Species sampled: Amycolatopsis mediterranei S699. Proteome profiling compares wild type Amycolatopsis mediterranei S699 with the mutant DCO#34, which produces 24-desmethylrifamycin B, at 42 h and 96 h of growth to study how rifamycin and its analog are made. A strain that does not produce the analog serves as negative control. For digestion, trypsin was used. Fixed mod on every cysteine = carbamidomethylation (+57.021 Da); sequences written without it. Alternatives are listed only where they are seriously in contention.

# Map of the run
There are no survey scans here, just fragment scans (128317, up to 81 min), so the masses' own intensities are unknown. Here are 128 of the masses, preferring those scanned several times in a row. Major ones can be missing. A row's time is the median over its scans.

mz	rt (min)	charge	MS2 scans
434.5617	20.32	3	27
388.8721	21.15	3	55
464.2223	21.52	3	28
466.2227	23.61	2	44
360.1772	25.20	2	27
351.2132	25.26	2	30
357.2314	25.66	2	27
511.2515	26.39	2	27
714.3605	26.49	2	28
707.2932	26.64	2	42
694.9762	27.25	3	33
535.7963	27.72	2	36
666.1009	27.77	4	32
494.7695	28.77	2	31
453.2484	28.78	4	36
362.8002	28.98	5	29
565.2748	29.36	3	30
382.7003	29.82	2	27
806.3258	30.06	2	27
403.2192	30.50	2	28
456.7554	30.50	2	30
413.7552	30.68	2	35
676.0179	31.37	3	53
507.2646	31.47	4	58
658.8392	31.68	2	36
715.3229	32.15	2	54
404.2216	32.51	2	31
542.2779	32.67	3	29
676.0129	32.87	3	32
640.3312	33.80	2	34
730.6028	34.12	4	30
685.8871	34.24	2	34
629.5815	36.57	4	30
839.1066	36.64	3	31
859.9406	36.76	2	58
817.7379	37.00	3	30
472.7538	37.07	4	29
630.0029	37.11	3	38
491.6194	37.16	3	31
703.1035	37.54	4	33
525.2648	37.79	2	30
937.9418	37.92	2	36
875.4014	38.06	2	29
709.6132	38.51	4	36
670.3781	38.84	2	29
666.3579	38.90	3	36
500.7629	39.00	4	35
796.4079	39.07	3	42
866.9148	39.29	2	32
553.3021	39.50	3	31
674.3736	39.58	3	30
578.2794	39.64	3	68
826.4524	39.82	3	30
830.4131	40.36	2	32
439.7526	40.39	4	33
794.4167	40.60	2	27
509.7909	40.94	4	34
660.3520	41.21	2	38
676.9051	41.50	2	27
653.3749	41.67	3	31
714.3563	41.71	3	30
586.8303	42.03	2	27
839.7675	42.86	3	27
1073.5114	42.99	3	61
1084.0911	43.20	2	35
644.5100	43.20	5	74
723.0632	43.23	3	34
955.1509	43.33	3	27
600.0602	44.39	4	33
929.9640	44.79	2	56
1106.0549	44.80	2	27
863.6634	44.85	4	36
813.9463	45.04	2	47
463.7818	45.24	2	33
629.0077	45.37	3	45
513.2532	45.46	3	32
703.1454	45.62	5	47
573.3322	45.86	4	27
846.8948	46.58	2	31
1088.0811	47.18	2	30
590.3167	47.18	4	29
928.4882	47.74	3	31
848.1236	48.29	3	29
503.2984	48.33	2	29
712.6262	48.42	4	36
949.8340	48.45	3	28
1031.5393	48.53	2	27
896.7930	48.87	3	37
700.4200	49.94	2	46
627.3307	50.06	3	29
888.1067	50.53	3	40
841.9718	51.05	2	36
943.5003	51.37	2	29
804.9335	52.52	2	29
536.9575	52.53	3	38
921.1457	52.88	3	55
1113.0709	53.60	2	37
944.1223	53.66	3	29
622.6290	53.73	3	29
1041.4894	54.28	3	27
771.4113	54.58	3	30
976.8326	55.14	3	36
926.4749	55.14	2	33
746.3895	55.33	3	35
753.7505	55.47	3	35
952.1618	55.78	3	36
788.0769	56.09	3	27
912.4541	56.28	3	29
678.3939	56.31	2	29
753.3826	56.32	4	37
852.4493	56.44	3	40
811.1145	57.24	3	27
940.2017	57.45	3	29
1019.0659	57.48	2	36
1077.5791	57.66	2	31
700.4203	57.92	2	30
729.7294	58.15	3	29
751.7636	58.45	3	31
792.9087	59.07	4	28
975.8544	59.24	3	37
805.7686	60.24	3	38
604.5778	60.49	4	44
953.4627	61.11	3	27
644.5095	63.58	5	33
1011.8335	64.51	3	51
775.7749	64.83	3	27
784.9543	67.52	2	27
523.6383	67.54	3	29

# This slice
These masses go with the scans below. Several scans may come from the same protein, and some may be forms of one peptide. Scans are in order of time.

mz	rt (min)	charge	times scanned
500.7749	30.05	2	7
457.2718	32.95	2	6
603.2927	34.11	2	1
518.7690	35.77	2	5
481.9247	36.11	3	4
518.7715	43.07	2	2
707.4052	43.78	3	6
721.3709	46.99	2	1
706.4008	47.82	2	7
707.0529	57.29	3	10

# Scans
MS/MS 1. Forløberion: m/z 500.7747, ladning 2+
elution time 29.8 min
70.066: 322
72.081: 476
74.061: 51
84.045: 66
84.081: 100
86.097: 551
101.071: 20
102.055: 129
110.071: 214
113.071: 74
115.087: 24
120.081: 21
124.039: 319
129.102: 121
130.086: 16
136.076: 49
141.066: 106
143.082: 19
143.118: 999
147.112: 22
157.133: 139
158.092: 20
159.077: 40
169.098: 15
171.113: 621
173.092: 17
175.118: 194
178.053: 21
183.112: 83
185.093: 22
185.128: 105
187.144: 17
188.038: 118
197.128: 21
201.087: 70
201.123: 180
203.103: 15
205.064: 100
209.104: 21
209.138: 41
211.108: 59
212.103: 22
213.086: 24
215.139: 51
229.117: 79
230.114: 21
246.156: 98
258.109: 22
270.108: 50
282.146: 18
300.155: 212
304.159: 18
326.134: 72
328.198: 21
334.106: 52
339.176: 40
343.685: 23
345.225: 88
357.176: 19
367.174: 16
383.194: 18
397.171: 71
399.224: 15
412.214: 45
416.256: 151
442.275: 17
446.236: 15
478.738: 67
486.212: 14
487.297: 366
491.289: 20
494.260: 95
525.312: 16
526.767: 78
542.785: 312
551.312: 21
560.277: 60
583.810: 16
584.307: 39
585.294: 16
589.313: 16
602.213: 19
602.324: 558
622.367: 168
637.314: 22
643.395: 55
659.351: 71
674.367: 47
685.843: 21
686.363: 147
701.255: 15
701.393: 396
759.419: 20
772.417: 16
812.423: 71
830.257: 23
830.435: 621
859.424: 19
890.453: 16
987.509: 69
Sequence: AVEVDAAVAR
Estimated probability: 99%
From: Dihydrofolate synthase/folylpolyglutamate synthase (RAM_34460, A0A9R0P337)
Fragment matches: {"immonium V": 72.081, "immonium E-18": 84.045, "immonium E": 102.055, "internal-AA-28": 115.087, "internal-AA": 143.082, "a2": 143.118, "y1-17": 158.092, "b2": 171.113, "y1": 175.118, "internal-VE-28": 201.123, "internal-VE-18": 211.108, "internal-VE": 229.117, "y2": 246.156, "internal-DAA": 258.109, "b3-18": 282.146, "b3": 300.155, "y3-17": 328.198, "y3": 345.225, "internal-VDAA": 357.176, "b4": 399.224, "y4": 416.256, "y5": 487.297, "y6": 602.324, "y7": 701.393, "y8-18": 812.423, "y8": 830.435}

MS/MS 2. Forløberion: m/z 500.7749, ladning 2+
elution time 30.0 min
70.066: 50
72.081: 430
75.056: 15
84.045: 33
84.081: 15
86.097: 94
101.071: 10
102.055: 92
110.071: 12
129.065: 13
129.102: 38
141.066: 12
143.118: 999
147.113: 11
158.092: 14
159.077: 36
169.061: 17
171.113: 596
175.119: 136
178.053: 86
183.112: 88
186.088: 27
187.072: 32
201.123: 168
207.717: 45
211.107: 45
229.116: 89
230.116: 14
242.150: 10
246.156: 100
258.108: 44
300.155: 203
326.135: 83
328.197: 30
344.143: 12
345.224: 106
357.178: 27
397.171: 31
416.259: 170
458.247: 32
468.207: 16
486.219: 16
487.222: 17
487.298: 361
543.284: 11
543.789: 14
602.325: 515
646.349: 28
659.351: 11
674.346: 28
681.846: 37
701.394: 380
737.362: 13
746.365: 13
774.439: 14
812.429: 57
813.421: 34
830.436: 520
The same precursor as scan 1 and at about the same time. Shared peaks include that scan's y1, y2, y3, y4, y5, y6, y7 and y8.
Sequence: AVEVDAAVAR
Estimated probability: 99%
From: Dihydrofolate synthase/folylpolyglutamate synthase (RAM_34460, A0A9R0P337)
Fragment matches: {"immonium V": 72.081, "immonium E-18": 84.045, "immonium E": 102.055, "a2": 143.118, "y1-17": 158.092, "internal-DA-28": 159.077, "b2": 171.113, "y1": 175.119, "internal-DA": 187.072, "internal-VE-28": 201.123, "internal-VE-18": 211.107, "internal-VE": 229.116, "internal-AAV": 242.150, "y2": 246.156, "internal-DAA": 258.108, "b3": 300.155, "internal-EVD-18": 326.135, "y3-17": 328.197, "internal-EVD": 344.143, "y3": 345.224, "internal-VDAA": 357.178, "y4": 416.259, "y5": 487.298, "y6": 602.325, "y7": 701.394, "y8-18": 812.429, "y8": 830.436}

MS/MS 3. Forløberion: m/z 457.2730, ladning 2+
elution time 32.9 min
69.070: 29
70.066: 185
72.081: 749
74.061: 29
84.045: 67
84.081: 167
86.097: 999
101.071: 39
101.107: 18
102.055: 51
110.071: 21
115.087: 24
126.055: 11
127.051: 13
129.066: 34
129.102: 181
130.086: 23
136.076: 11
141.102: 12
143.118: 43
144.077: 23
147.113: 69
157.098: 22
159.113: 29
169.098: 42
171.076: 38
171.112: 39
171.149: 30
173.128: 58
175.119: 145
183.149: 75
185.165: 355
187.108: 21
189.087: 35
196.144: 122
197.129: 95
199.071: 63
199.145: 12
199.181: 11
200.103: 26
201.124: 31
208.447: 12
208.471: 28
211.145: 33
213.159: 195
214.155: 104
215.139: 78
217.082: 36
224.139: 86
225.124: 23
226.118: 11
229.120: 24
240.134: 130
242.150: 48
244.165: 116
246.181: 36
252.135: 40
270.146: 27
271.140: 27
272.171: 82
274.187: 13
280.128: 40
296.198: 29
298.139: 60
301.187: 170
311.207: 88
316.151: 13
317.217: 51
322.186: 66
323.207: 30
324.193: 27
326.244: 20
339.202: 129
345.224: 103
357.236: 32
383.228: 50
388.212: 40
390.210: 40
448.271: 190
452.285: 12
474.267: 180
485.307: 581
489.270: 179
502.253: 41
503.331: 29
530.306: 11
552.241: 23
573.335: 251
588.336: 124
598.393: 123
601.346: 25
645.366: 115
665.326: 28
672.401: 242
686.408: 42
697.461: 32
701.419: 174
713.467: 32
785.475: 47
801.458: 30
Sequence: QLVVEAVR
Estimated probability: 90%
From: Dihydrofolate synthase/folylpolyglutamate synthase (RAM_34460, A0A9R0P337)
Fragment matches: {"immonium V": 72.081, "immonium E-18": 84.045, "immonium L/I": 86.097, "a1": 101.071, "immonium E": 102.055, "y1": 175.119, "a2": 214.155, "b2-18": 224.139, "b2-17": 225.124, "b2": 242.150, "y2": 274.187, "b3-18": 323.207, "b3-17": 324.193, "y3": 345.224, "precursor-18^2+": 448.271, "y4": 474.267, "y5": 573.335, "y6": 672.401}
Probable second peptide in the scan: ESVIPAAVK (2+, m/z 457.27): y1 147.113, b2 217.082, y2 246.181, b3 316.151, y3 317.217, y5 485.307, y6 598.393, y7 697.461

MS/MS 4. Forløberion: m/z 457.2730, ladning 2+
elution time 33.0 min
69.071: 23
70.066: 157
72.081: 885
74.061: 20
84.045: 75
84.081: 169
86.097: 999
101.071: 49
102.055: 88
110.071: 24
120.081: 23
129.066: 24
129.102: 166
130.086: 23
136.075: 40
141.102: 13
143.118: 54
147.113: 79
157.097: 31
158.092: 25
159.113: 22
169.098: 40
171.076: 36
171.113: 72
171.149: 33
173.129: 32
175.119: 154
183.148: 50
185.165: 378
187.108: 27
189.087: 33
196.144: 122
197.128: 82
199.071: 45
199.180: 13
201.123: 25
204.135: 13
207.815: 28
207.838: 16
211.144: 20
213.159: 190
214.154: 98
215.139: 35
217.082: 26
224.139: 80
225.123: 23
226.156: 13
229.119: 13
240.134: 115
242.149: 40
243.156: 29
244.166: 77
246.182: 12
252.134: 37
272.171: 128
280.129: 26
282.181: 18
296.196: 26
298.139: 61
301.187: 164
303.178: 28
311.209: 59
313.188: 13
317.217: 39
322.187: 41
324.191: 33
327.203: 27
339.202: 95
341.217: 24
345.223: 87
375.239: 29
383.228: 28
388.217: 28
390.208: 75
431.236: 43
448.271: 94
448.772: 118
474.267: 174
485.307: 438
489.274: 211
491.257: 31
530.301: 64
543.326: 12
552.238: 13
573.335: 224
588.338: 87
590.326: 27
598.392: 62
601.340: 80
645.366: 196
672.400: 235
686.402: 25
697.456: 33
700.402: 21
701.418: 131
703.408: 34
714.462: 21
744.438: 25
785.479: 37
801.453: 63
The same precursor as scan 3 and at about the same time. The peaks in common include that scan's b2, y1, y3, y4, y5 and y6.
Sequence: QLVVEAVR
Estimated probability: 90%
From: Dihydrofolate synthase/folylpolyglutamate synthase (RAM_34460, A0A9R0P337)
Fragment matches: {"immonium V": 72.081, "immonium E-18": 84.045, "immonium L/I": 86.097, "a1": 101.071, "immonium E": 102.055, "y1-17": 158.092, "y1": 175.119, "a2": 214.154, "b2-18": 224.139, "b2-17": 225.123, "b2": 242.149, "b3-17": 324.191, "b3": 341.217, "y3": 345.223, "precursor-18^2+": 448.271, "y4": 474.267, "y5": 573.335, "y6": 672.400, "y7": 785.479}
Probable second peptide in the scan: ESVIPAAVK (2+, m/z 457.27): y1 147.113, b2 217.082, y2 246.182, y3 317.217, y5 485.307, y6 598.392, y7 697.456

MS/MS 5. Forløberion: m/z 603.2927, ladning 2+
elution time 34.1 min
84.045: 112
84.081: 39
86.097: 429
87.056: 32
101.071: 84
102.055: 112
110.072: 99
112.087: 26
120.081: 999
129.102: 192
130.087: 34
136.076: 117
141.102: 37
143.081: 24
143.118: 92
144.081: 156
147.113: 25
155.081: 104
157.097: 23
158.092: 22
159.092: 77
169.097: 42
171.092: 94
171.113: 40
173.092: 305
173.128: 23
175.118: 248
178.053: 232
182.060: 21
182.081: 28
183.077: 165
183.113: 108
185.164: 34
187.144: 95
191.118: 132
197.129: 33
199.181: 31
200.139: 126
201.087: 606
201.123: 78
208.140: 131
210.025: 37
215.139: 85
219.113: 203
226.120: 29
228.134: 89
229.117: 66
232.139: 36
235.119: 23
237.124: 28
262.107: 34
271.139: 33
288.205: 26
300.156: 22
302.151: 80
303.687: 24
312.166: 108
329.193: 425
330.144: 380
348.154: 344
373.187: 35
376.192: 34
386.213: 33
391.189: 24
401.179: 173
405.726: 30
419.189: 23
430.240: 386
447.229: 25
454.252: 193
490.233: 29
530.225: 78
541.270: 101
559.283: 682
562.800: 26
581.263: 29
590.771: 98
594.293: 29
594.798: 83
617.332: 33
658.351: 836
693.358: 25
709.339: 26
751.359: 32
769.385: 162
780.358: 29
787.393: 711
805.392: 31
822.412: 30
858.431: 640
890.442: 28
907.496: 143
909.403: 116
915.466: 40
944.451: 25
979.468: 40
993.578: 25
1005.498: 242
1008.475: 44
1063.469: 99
Sequence: EAFAEVETPGR
Estimated probability: 99%
From: Dihydrofolate synthase/folylpolyglutamate synthase (RAM_34460, A0A9R0P337)
Fragment matches: {"immonium E-18": 84.045, "a1": 102.055, "immonium R-17": 112.087, "immonium F": 120.081, "internal-PG": 155.081, "y1-17": 158.092, "a2": 173.092, "y1": 175.118, "b2-18": 183.077, "internal-AF-28": 191.118, "b2": 201.087, "internal-EV-28": 201.123, "internal-AF": 219.113, "internal-EV": 229.117, "y2": 232.139, "y5-18^2+": 271.139, "internal-AEV": 300.156, "y3-17": 312.166, "y3": 329.193, "b3-18": 330.144, "b3": 348.154, "b4-18": 401.179, "b4": 419.189, "y4": 430.240, "b5-18": 530.225, "y5-18": 541.270, "y5": 559.283, "precursor-18^2+": 594.293, "y6": 658.351, "y7-18": 769.385, "y7": 787.393, "y8": 858.431, "y9": 1005.498}

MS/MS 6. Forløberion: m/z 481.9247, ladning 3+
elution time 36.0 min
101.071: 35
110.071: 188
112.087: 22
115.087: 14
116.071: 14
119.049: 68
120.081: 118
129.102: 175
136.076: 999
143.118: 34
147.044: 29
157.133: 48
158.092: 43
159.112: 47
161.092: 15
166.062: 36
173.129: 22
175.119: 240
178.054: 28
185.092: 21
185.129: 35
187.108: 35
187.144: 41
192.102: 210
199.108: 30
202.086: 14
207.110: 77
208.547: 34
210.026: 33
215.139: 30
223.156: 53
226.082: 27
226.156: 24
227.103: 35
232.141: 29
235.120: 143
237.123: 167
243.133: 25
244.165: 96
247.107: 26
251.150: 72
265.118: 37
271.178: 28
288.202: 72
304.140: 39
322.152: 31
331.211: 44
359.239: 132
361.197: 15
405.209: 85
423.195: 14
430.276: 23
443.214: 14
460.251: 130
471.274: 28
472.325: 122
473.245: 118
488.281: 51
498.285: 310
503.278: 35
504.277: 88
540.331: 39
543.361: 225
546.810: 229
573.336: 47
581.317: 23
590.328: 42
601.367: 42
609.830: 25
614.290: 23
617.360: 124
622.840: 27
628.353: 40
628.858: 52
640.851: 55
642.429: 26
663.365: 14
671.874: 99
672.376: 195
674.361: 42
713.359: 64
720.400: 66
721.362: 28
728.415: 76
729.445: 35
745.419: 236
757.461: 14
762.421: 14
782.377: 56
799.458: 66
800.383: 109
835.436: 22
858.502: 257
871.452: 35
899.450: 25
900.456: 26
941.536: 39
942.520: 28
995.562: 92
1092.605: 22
Sequence: YTSPHLQLVTER
Estimated probability: 99%
From: Dihydrofolate synthase/folylpolyglutamate synthase (RAM_34460, A0A9R0P337)
Fragment matches: {"immonium Q": 101.071, "immonium H": 110.071, "immonium R-17": 112.087, "immonium Y": 136.076, "y1-17": 158.092, "y1": 175.119, "internal-SP": 185.092, "internal-HL-28": 223.156, "internal-PH": 235.120, "a2": 237.123, "b2-18": 247.107, "internal-HL": 251.150, "b2": 265.118, "internal-SPH-18": 304.140, "internal-SPH": 322.152, "y3": 405.209, "internal-TSPH": 423.195, "y8^2+": 498.285, "y4": 504.277, "y9^2+": 546.810, "y10-18^2+": 581.317, "y10^2+": 590.328, "y5": 617.360, "y11^2+": 640.851, "y6": 745.419, "y7": 858.502, "y8": 995.562, "y9": 1092.605}
Probable second peptide in the scan: VSARPSDSVALALR (3+, m/z 481.28): b2 187.108, y2 288.202, y3 359.239, y4 472.325, y5 543.361, y6 642.429, b7 713.359

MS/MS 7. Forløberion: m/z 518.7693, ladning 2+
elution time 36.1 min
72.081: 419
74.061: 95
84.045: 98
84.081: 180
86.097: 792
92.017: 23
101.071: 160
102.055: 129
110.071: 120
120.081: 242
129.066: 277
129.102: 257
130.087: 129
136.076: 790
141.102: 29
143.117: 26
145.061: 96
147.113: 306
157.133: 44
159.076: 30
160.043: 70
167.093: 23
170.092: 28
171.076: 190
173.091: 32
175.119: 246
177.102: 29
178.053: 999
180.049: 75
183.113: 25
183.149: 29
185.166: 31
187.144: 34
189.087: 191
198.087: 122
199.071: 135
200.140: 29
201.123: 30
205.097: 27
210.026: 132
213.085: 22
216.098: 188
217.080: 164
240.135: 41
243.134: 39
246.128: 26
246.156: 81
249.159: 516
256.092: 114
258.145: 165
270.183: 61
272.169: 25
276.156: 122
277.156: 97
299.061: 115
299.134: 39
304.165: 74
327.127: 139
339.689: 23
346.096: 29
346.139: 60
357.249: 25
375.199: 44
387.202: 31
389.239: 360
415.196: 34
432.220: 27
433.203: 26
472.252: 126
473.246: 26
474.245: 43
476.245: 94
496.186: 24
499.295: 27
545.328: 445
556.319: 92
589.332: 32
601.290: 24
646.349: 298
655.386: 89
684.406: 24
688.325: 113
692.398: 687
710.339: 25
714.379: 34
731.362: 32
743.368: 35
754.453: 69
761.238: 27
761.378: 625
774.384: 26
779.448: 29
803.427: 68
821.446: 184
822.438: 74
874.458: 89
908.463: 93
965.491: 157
Sequence: AGSEFGVLEK
Estimated probability: 99%
From: Dihydrofolate synthase/folylpolyglutamate synthase (RAM_34460, A0A9R0P337)
Fragment matches: {"immonium V": 72.081, "immonium E-18": 84.045, "immonium K-17": 84.081, "immonium L/I": 86.097, "a2": 101.071, "immonium E": 102.055, "immonium F": 120.081, "b2": 129.066, "y1-18": 129.102, "y1-17": 130.087, "internal-GS": 145.061, "y1": 147.113, "internal-FG-28": 177.102, "internal-SE-28": 189.087, "b3-18": 198.087, "internal-SE-18": 199.071, "internal-FG": 205.097, "b3": 216.098, "internal-SE": 217.080, "internal-LE": 243.134, "y2-18": 258.145, "internal-GVL": 270.183, "y2": 276.156, "internal-FGV": 304.165, "b4-18": 327.127, "y3": 389.239, "y9-18^2+": 474.245, "y5": 545.328, "y6": 692.398, "b8-18": 743.368, "b8": 761.378, "y7-18": 803.427, "y7": 821.446, "y8": 908.463, "y9": 965.491}
Probable second peptide in the scan: YLDGLTAER (2+, m/z 519.27): y1 175.119, b2 277.156, y3 375.199, y4 476.245, y5 589.332, y6 646.349, y8 874.458

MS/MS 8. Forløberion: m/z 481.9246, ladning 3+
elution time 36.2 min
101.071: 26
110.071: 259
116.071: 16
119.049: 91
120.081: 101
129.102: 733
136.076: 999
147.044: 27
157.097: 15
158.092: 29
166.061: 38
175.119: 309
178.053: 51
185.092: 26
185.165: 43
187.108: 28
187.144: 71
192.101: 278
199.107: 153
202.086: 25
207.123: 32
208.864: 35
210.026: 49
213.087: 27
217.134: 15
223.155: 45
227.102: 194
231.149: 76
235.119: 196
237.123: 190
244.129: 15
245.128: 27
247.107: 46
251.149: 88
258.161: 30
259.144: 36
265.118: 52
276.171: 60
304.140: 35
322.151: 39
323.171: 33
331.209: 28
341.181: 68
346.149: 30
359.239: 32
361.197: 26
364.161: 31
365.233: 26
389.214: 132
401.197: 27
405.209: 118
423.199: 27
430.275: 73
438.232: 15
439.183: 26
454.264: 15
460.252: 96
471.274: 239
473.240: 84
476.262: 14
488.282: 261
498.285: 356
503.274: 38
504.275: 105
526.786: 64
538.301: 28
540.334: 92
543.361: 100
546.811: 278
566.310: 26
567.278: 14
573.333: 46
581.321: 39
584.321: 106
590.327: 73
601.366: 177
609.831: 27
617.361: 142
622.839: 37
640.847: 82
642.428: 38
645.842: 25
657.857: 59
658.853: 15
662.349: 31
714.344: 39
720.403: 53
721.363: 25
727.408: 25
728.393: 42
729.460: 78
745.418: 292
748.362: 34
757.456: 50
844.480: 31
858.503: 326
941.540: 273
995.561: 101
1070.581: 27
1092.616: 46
The same precursor as scan 6 and at about the same time. Shared peaks include that scan's y6, y7, y8, y8^2+, y9, y9^2+, y10^2+ and y11^2+.
Sequence: YTSPHLQLVTER
Estimated probability: 99%
From: Dihydrofolate synthase/folylpolyglutamate synthase (RAM_34460, A0A9R0P337)
Fragment matches: {"immonium Q": 101.071, "immonium H": 110.071, "immonium Y": 136.076, "internal-SP-28": 157.097, "y1-17": 158.092, "y1": 175.119, "internal-SP": 185.092, "internal-PH-28": 207.123, "internal-HL-28": 223.155, "internal-PH": 235.119, "a2": 237.123, "y4-17^2+": 244.129, "b2-18": 247.107, "internal-HL": 251.149, "b2": 265.118, "internal-SPH-18": 304.140, "internal-SPH": 322.151, "y3": 405.209, "internal-TSPH": 423.199, "internal-PHLQ": 476.262, "y8^2+": 498.285, "y4": 504.275, "y9-17^2+": 538.301, "y9^2+": 546.811, "y10-18^2+": 581.321, "y10^2+": 590.327, "y5": 617.361, "y11^2+": 640.847, "y6-18": 727.408, "y6-17": 728.393, "y6": 745.418, "y7": 858.503, "y8": 995.561, "y9": 1092.616}
Probable second peptide in the scan: KFPEPDKLVVDR (3+, m/z 481.61): b2 276.171, y3 389.214, y4 488.282, y5 601.366, b6 714.344, y6 729.460, y8 941.540, y9 1070.581

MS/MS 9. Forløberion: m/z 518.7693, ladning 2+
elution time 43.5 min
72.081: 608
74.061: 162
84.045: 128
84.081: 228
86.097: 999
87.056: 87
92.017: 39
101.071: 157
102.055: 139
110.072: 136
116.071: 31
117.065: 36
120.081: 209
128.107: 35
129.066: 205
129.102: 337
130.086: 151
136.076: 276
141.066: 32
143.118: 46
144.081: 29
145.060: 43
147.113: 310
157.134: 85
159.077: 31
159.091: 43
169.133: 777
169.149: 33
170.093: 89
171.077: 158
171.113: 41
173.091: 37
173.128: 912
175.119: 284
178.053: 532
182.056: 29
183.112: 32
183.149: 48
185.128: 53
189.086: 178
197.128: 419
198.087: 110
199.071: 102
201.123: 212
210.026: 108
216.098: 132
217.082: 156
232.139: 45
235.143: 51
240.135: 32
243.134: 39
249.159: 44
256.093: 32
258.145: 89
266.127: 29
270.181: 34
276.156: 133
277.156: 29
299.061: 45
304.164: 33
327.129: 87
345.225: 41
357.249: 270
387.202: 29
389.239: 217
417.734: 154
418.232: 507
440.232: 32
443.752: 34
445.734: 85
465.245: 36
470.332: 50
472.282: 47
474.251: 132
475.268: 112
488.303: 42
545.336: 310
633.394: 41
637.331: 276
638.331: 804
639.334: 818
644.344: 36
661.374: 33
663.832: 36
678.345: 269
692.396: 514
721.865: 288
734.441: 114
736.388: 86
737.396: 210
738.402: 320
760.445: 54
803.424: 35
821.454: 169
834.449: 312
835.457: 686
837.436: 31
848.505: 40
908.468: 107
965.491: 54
The same precursor as scan 7, but 7 min later. Recurring here: scan 7's b3, y1, y2, y3, y5, y6, y8 and y9.
Sequence: AGSEFGVLEK
Estimated probability: 99%
From: Dihydrofolate synthase/folylpolyglutamate synthase (RAM_34460, A0A9R0P337)
Fragment matches: {"immonium V": 72.081, "immonium E-18": 84.045, "immonium K-17": 84.081, "immonium L/I": 86.097, "a2": 101.071, "immonium E": 102.055, "immonium F": 120.081, "b2": 129.066, "y1-18": 129.102, "y1-17": 130.086, "y1": 147.113, "b3-18": 198.087, "b3": 216.098, "y2-18": 258.145, "internal-GVL": 270.181, "y2": 276.156, "internal-FGV": 304.164, "b4-18": 327.129, "y3": 389.239, "y8-18^2+": 445.734, "y9-18^2+": 474.251, "y4": 488.303, "y5": 545.336, "y6": 692.396, "y7-18": 803.424, "y8": 908.468, "y9": 965.491}

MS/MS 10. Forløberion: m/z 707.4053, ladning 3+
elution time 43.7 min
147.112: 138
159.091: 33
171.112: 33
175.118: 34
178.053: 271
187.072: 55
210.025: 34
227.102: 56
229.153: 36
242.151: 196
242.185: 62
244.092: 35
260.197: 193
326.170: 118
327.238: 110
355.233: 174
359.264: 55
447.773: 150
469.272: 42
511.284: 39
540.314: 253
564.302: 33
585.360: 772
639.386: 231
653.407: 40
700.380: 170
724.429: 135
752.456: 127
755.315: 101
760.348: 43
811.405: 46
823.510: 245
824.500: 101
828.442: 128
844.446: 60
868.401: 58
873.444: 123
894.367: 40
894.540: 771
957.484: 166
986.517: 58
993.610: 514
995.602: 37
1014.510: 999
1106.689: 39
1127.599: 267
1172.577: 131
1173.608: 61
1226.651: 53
Sequence: AGIIKPGSVAVIGEQDPEVLK
Estimated probability: 99%
From: Dihydrofolate synthase/folylpolyglutamate synthase (RAM_34460, A0A9R0P337)
Fragment matches: {"y1": 147.112, "internal-GI": 171.112, "internal-GE": 187.072, "internal-PE": 227.102, "b3": 242.151, "y2-18": 242.185, "internal-QD": 244.092, "y2": 260.197, "internal-PEV": 326.170, "a4": 327.238, "b4": 355.233, "y3": 359.264, "b10^2+": 447.773, "internal-PGSVAV": 511.284, "y10^2+": 564.302, "y5": 585.360, "y6": 700.380, "b8": 724.429, "y7-17": 811.405, "b9": 823.510, "y7": 828.442, "b10": 894.540, "y8": 957.484, "b11": 993.610, "y9": 1014.510, "b12": 1106.689, "y10": 1127.599, "y11": 1226.651}

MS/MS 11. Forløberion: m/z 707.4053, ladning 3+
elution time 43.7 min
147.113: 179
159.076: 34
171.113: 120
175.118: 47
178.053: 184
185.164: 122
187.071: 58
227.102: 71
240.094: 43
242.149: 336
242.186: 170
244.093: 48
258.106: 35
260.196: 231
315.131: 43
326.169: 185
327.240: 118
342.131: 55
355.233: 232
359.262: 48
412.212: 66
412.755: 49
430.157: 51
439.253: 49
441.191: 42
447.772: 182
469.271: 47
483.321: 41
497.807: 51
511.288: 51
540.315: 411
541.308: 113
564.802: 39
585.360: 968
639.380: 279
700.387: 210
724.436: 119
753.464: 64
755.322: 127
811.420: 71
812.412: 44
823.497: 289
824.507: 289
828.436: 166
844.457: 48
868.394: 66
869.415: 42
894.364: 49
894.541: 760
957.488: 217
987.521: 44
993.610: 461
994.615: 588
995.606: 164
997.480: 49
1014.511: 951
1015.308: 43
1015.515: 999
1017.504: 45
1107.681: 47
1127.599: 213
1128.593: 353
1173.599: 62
Same precursor as scan 10 and at about the same time. Shared peaks include that scan's y2, y3, y5, y6, y7, y8, y9 and y10.
Sequence: AGIIKPGSVAVIGEQDPEVLK
Estimated probability: 99%
From: Dihydrofolate synthase/folylpolyglutamate synthase (RAM_34460, A0A9R0P337)
Fragment matches: {"y1": 147.113, "internal-GE-28": 159.076, "internal-GI": 171.113, "internal-GE": 187.071, "internal-PE": 227.102, "b3": 242.149, "y2-18": 242.186, "internal-QD": 244.093, "internal-EQ": 258.106, "y2": 260.196, "internal-GEQ": 315.131, "internal-PEV": 326.169, "a4": 327.240, "internal-DPE": 342.131, "b4": 355.233, "y3": 359.262, "internal-GEQD": 430.157, "b10-17^2+": 439.253, "b10^2+": 447.772, "b5": 483.321, "internal-PGSVAV": 511.288, "y5": 585.360, "y6": 700.387, "b8": 724.436, "y7-17": 811.420, "b9": 823.497, "b9 13C": 824.507, "y7": 828.436, "b10": 894.541, "y8": 957.488, "b11": 993.610, "y9-17": 997.480, "y9": 1014.511, "y9 13C": 1015.515, "y10": 1127.599}

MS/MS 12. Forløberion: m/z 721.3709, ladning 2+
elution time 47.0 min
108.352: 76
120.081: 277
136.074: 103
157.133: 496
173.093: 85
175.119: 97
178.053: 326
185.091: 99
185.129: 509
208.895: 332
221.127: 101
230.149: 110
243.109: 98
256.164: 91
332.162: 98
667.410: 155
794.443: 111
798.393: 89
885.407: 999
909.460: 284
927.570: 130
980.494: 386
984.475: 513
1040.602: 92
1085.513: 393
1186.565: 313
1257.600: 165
Sequence: ALATTVSEEFAFR
Estimated probability: 99%
From: Dihydrofolate synthase/folylpolyglutamate synthase (RAM_34460, A0A9R0P337)
Fragment matches: {"immonium F": 120.081, "a2": 157.133, "internal-AT": 173.093, "y1": 175.119, "b2": 185.129, "b3": 256.164, "y6": 798.393, "y7": 885.407, "y8": 984.475, "y9": 1085.513, "y10": 1186.565, "y11": 1257.600}

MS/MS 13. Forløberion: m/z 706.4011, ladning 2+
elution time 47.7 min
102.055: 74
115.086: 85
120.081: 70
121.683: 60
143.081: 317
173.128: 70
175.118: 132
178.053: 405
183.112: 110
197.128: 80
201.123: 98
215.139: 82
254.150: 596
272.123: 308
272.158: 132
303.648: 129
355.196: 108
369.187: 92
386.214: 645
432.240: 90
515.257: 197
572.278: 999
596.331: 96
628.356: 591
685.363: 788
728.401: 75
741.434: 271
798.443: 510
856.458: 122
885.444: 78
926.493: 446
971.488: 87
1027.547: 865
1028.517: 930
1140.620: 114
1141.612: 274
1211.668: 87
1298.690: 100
Sequence: ISALTQLLGEPNR
Estimated probability: 99%
From: Dihydrofolate synthase/folylpolyglutamate synthase (RAM_34460, A0A9R0P337)
Fragment matches: {"immonium E": 102.055, "a2": 173.128, "y1": 175.118, "b2-18": 183.112, "internal-LT-18": 197.128, "b2": 201.123, "internal-LT": 215.139, "b3-18": 254.150, "b3": 272.158, "y3-17": 369.187, "y3": 386.214, "y4": 515.257, "y5": 572.278, "b6-18": 596.331, "y6": 685.363, "y7": 798.443, "y8": 926.493, "y9": 1027.547, "y10": 1140.620, "y11": 1211.668, "y12": 1298.690}
Probable second peptide in the scan: AAELGDDLPVAWR (2+, m/z 706.86): b2 143.081, b3 272.123, y5 628.356, y6 741.434, y8 971.488, y9 1028.517

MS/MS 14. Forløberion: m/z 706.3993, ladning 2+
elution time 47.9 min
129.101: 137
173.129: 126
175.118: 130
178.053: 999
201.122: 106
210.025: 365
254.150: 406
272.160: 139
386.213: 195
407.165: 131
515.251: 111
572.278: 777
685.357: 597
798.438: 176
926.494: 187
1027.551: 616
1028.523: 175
Same precursor as scan 13 and at about the same time. Recurring here: that scan's y1, y3, y4, y5, y6, y7, y8 and y9.
Sequence: ISALTQLLGEPNR
Estimated probability: 99%
From: Dihydrofolate synthase/folylpolyglutamate synthase (RAM_34460, A0A9R0P337)
Fragment matches: {"a2": 173.129, "y1": 175.118, "b2": 201.122, "b3-18": 254.150, "b3": 272.160, "y3": 386.213, "y4": 515.251, "y5": 572.278, "y6": 685.357, "y7": 798.438, "y8": 926.494, "y9": 1027.551}

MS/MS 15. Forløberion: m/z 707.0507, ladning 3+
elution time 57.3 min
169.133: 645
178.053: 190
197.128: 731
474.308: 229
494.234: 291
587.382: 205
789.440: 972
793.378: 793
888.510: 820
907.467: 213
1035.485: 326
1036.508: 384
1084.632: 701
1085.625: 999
Sequence: DAHGILDALEPVVSDIVVTR
Estimated probability: 90%
From: Dihydrofolate synthase/folylpolyglutamate synthase (RAM_34460, A0A9R0P337)
Fragment matches: {"internal-PV-28": 169.133, "internal-PV": 197.128, "y4": 474.308, "b5": 494.234, "y5": 587.382, "y7": 789.440, "b8": 793.378, "y8": 888.510, "y10": 1084.632}

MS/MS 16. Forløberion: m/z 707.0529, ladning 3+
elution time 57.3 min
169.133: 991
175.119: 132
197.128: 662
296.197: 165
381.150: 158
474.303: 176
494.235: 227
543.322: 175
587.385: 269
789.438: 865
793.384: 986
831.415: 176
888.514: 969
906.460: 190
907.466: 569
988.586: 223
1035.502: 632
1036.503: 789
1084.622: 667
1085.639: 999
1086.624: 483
The same precursor as scan 15 and at about the same time. Shared peaks include scan 15's b5, b8, y4, y5, y7, y8 and y10.
Sequence: DAHGILDALEPVVSDIVVTR
Estimated probability: 99%
From: Dihydrofolate synthase/folylpolyglutamate synthase (RAM_34460, A0A9R0P337)
Fragment matches: {"internal-PV-28": 169.133, "y1": 175.119, "internal-PV": 197.128, "internal-PVV": 296.197, "b4": 381.150, "y4": 474.303, "b5": 494.235, "y5": 587.385, "y7": 789.438, "b8": 793.384, "y8": 888.514, "b9": 906.460, "b10": 1035.502, "b10 13C": 1036.503, "y10": 1084.622}

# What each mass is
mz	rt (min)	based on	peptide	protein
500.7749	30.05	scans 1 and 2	AVEVDAAVAR	Dihydrofolate synthase/folylpolyglutamate synthase (A0A9R0P337)
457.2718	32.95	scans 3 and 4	QLVVEAVR	Dihydrofolate synthase/folylpolyglutamate synthase (A0A9R0P337)
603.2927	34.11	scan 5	EAFAEVETPGR	Dihydrofolate synthase/folylpolyglutamate synthase (A0A9R0P337)
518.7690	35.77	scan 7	AGSEFGVLEK	Dihydrofolate synthase/folylpolyglutamate synthase (A0A9R0P337)
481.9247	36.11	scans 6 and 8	YTSPHLQLVTER	Dihydrofolate synthase/folylpolyglutamate synthase (A0A9R0P337)
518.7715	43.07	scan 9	AGSEFGVLEK	Dihydrofolate synthase/folylpolyglutamate synthase (A0A9R0P337)
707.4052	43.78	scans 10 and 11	AGIIKPGSVAVIGEQDPEVLK	Dihydrofolate synthase/folylpolyglutamate synthase (A0A9R0P337)
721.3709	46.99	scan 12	ALATTVSEEFAFR	Dihydrofolate synthase/folylpolyglutamate synthase (A0A9R0P337)
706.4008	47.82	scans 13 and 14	ISALTQLLGEPNR	Dihydrofolate synthase/folylpolyglutamate synthase (A0A9R0P337)
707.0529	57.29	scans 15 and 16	DAHGILDALEPVVSDIVVTR	Dihydrofolate synthase/folylpolyglutamate synthase (A0A9R0P337)

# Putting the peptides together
- Scans 1, 2, 3, 4, 5, 6, 7, 8, 9, 10, 11, 12, 13, 14, 15 and 16: 9 peptides of Dihydrofolate synthase/folylpolyglutamate synthase (RAM_34460, A0A9R0P337). These scans cover residues 129-141, 175-186, 291-311, 317-336, 388-406, 429-441 and 454-473 of its 551 residues.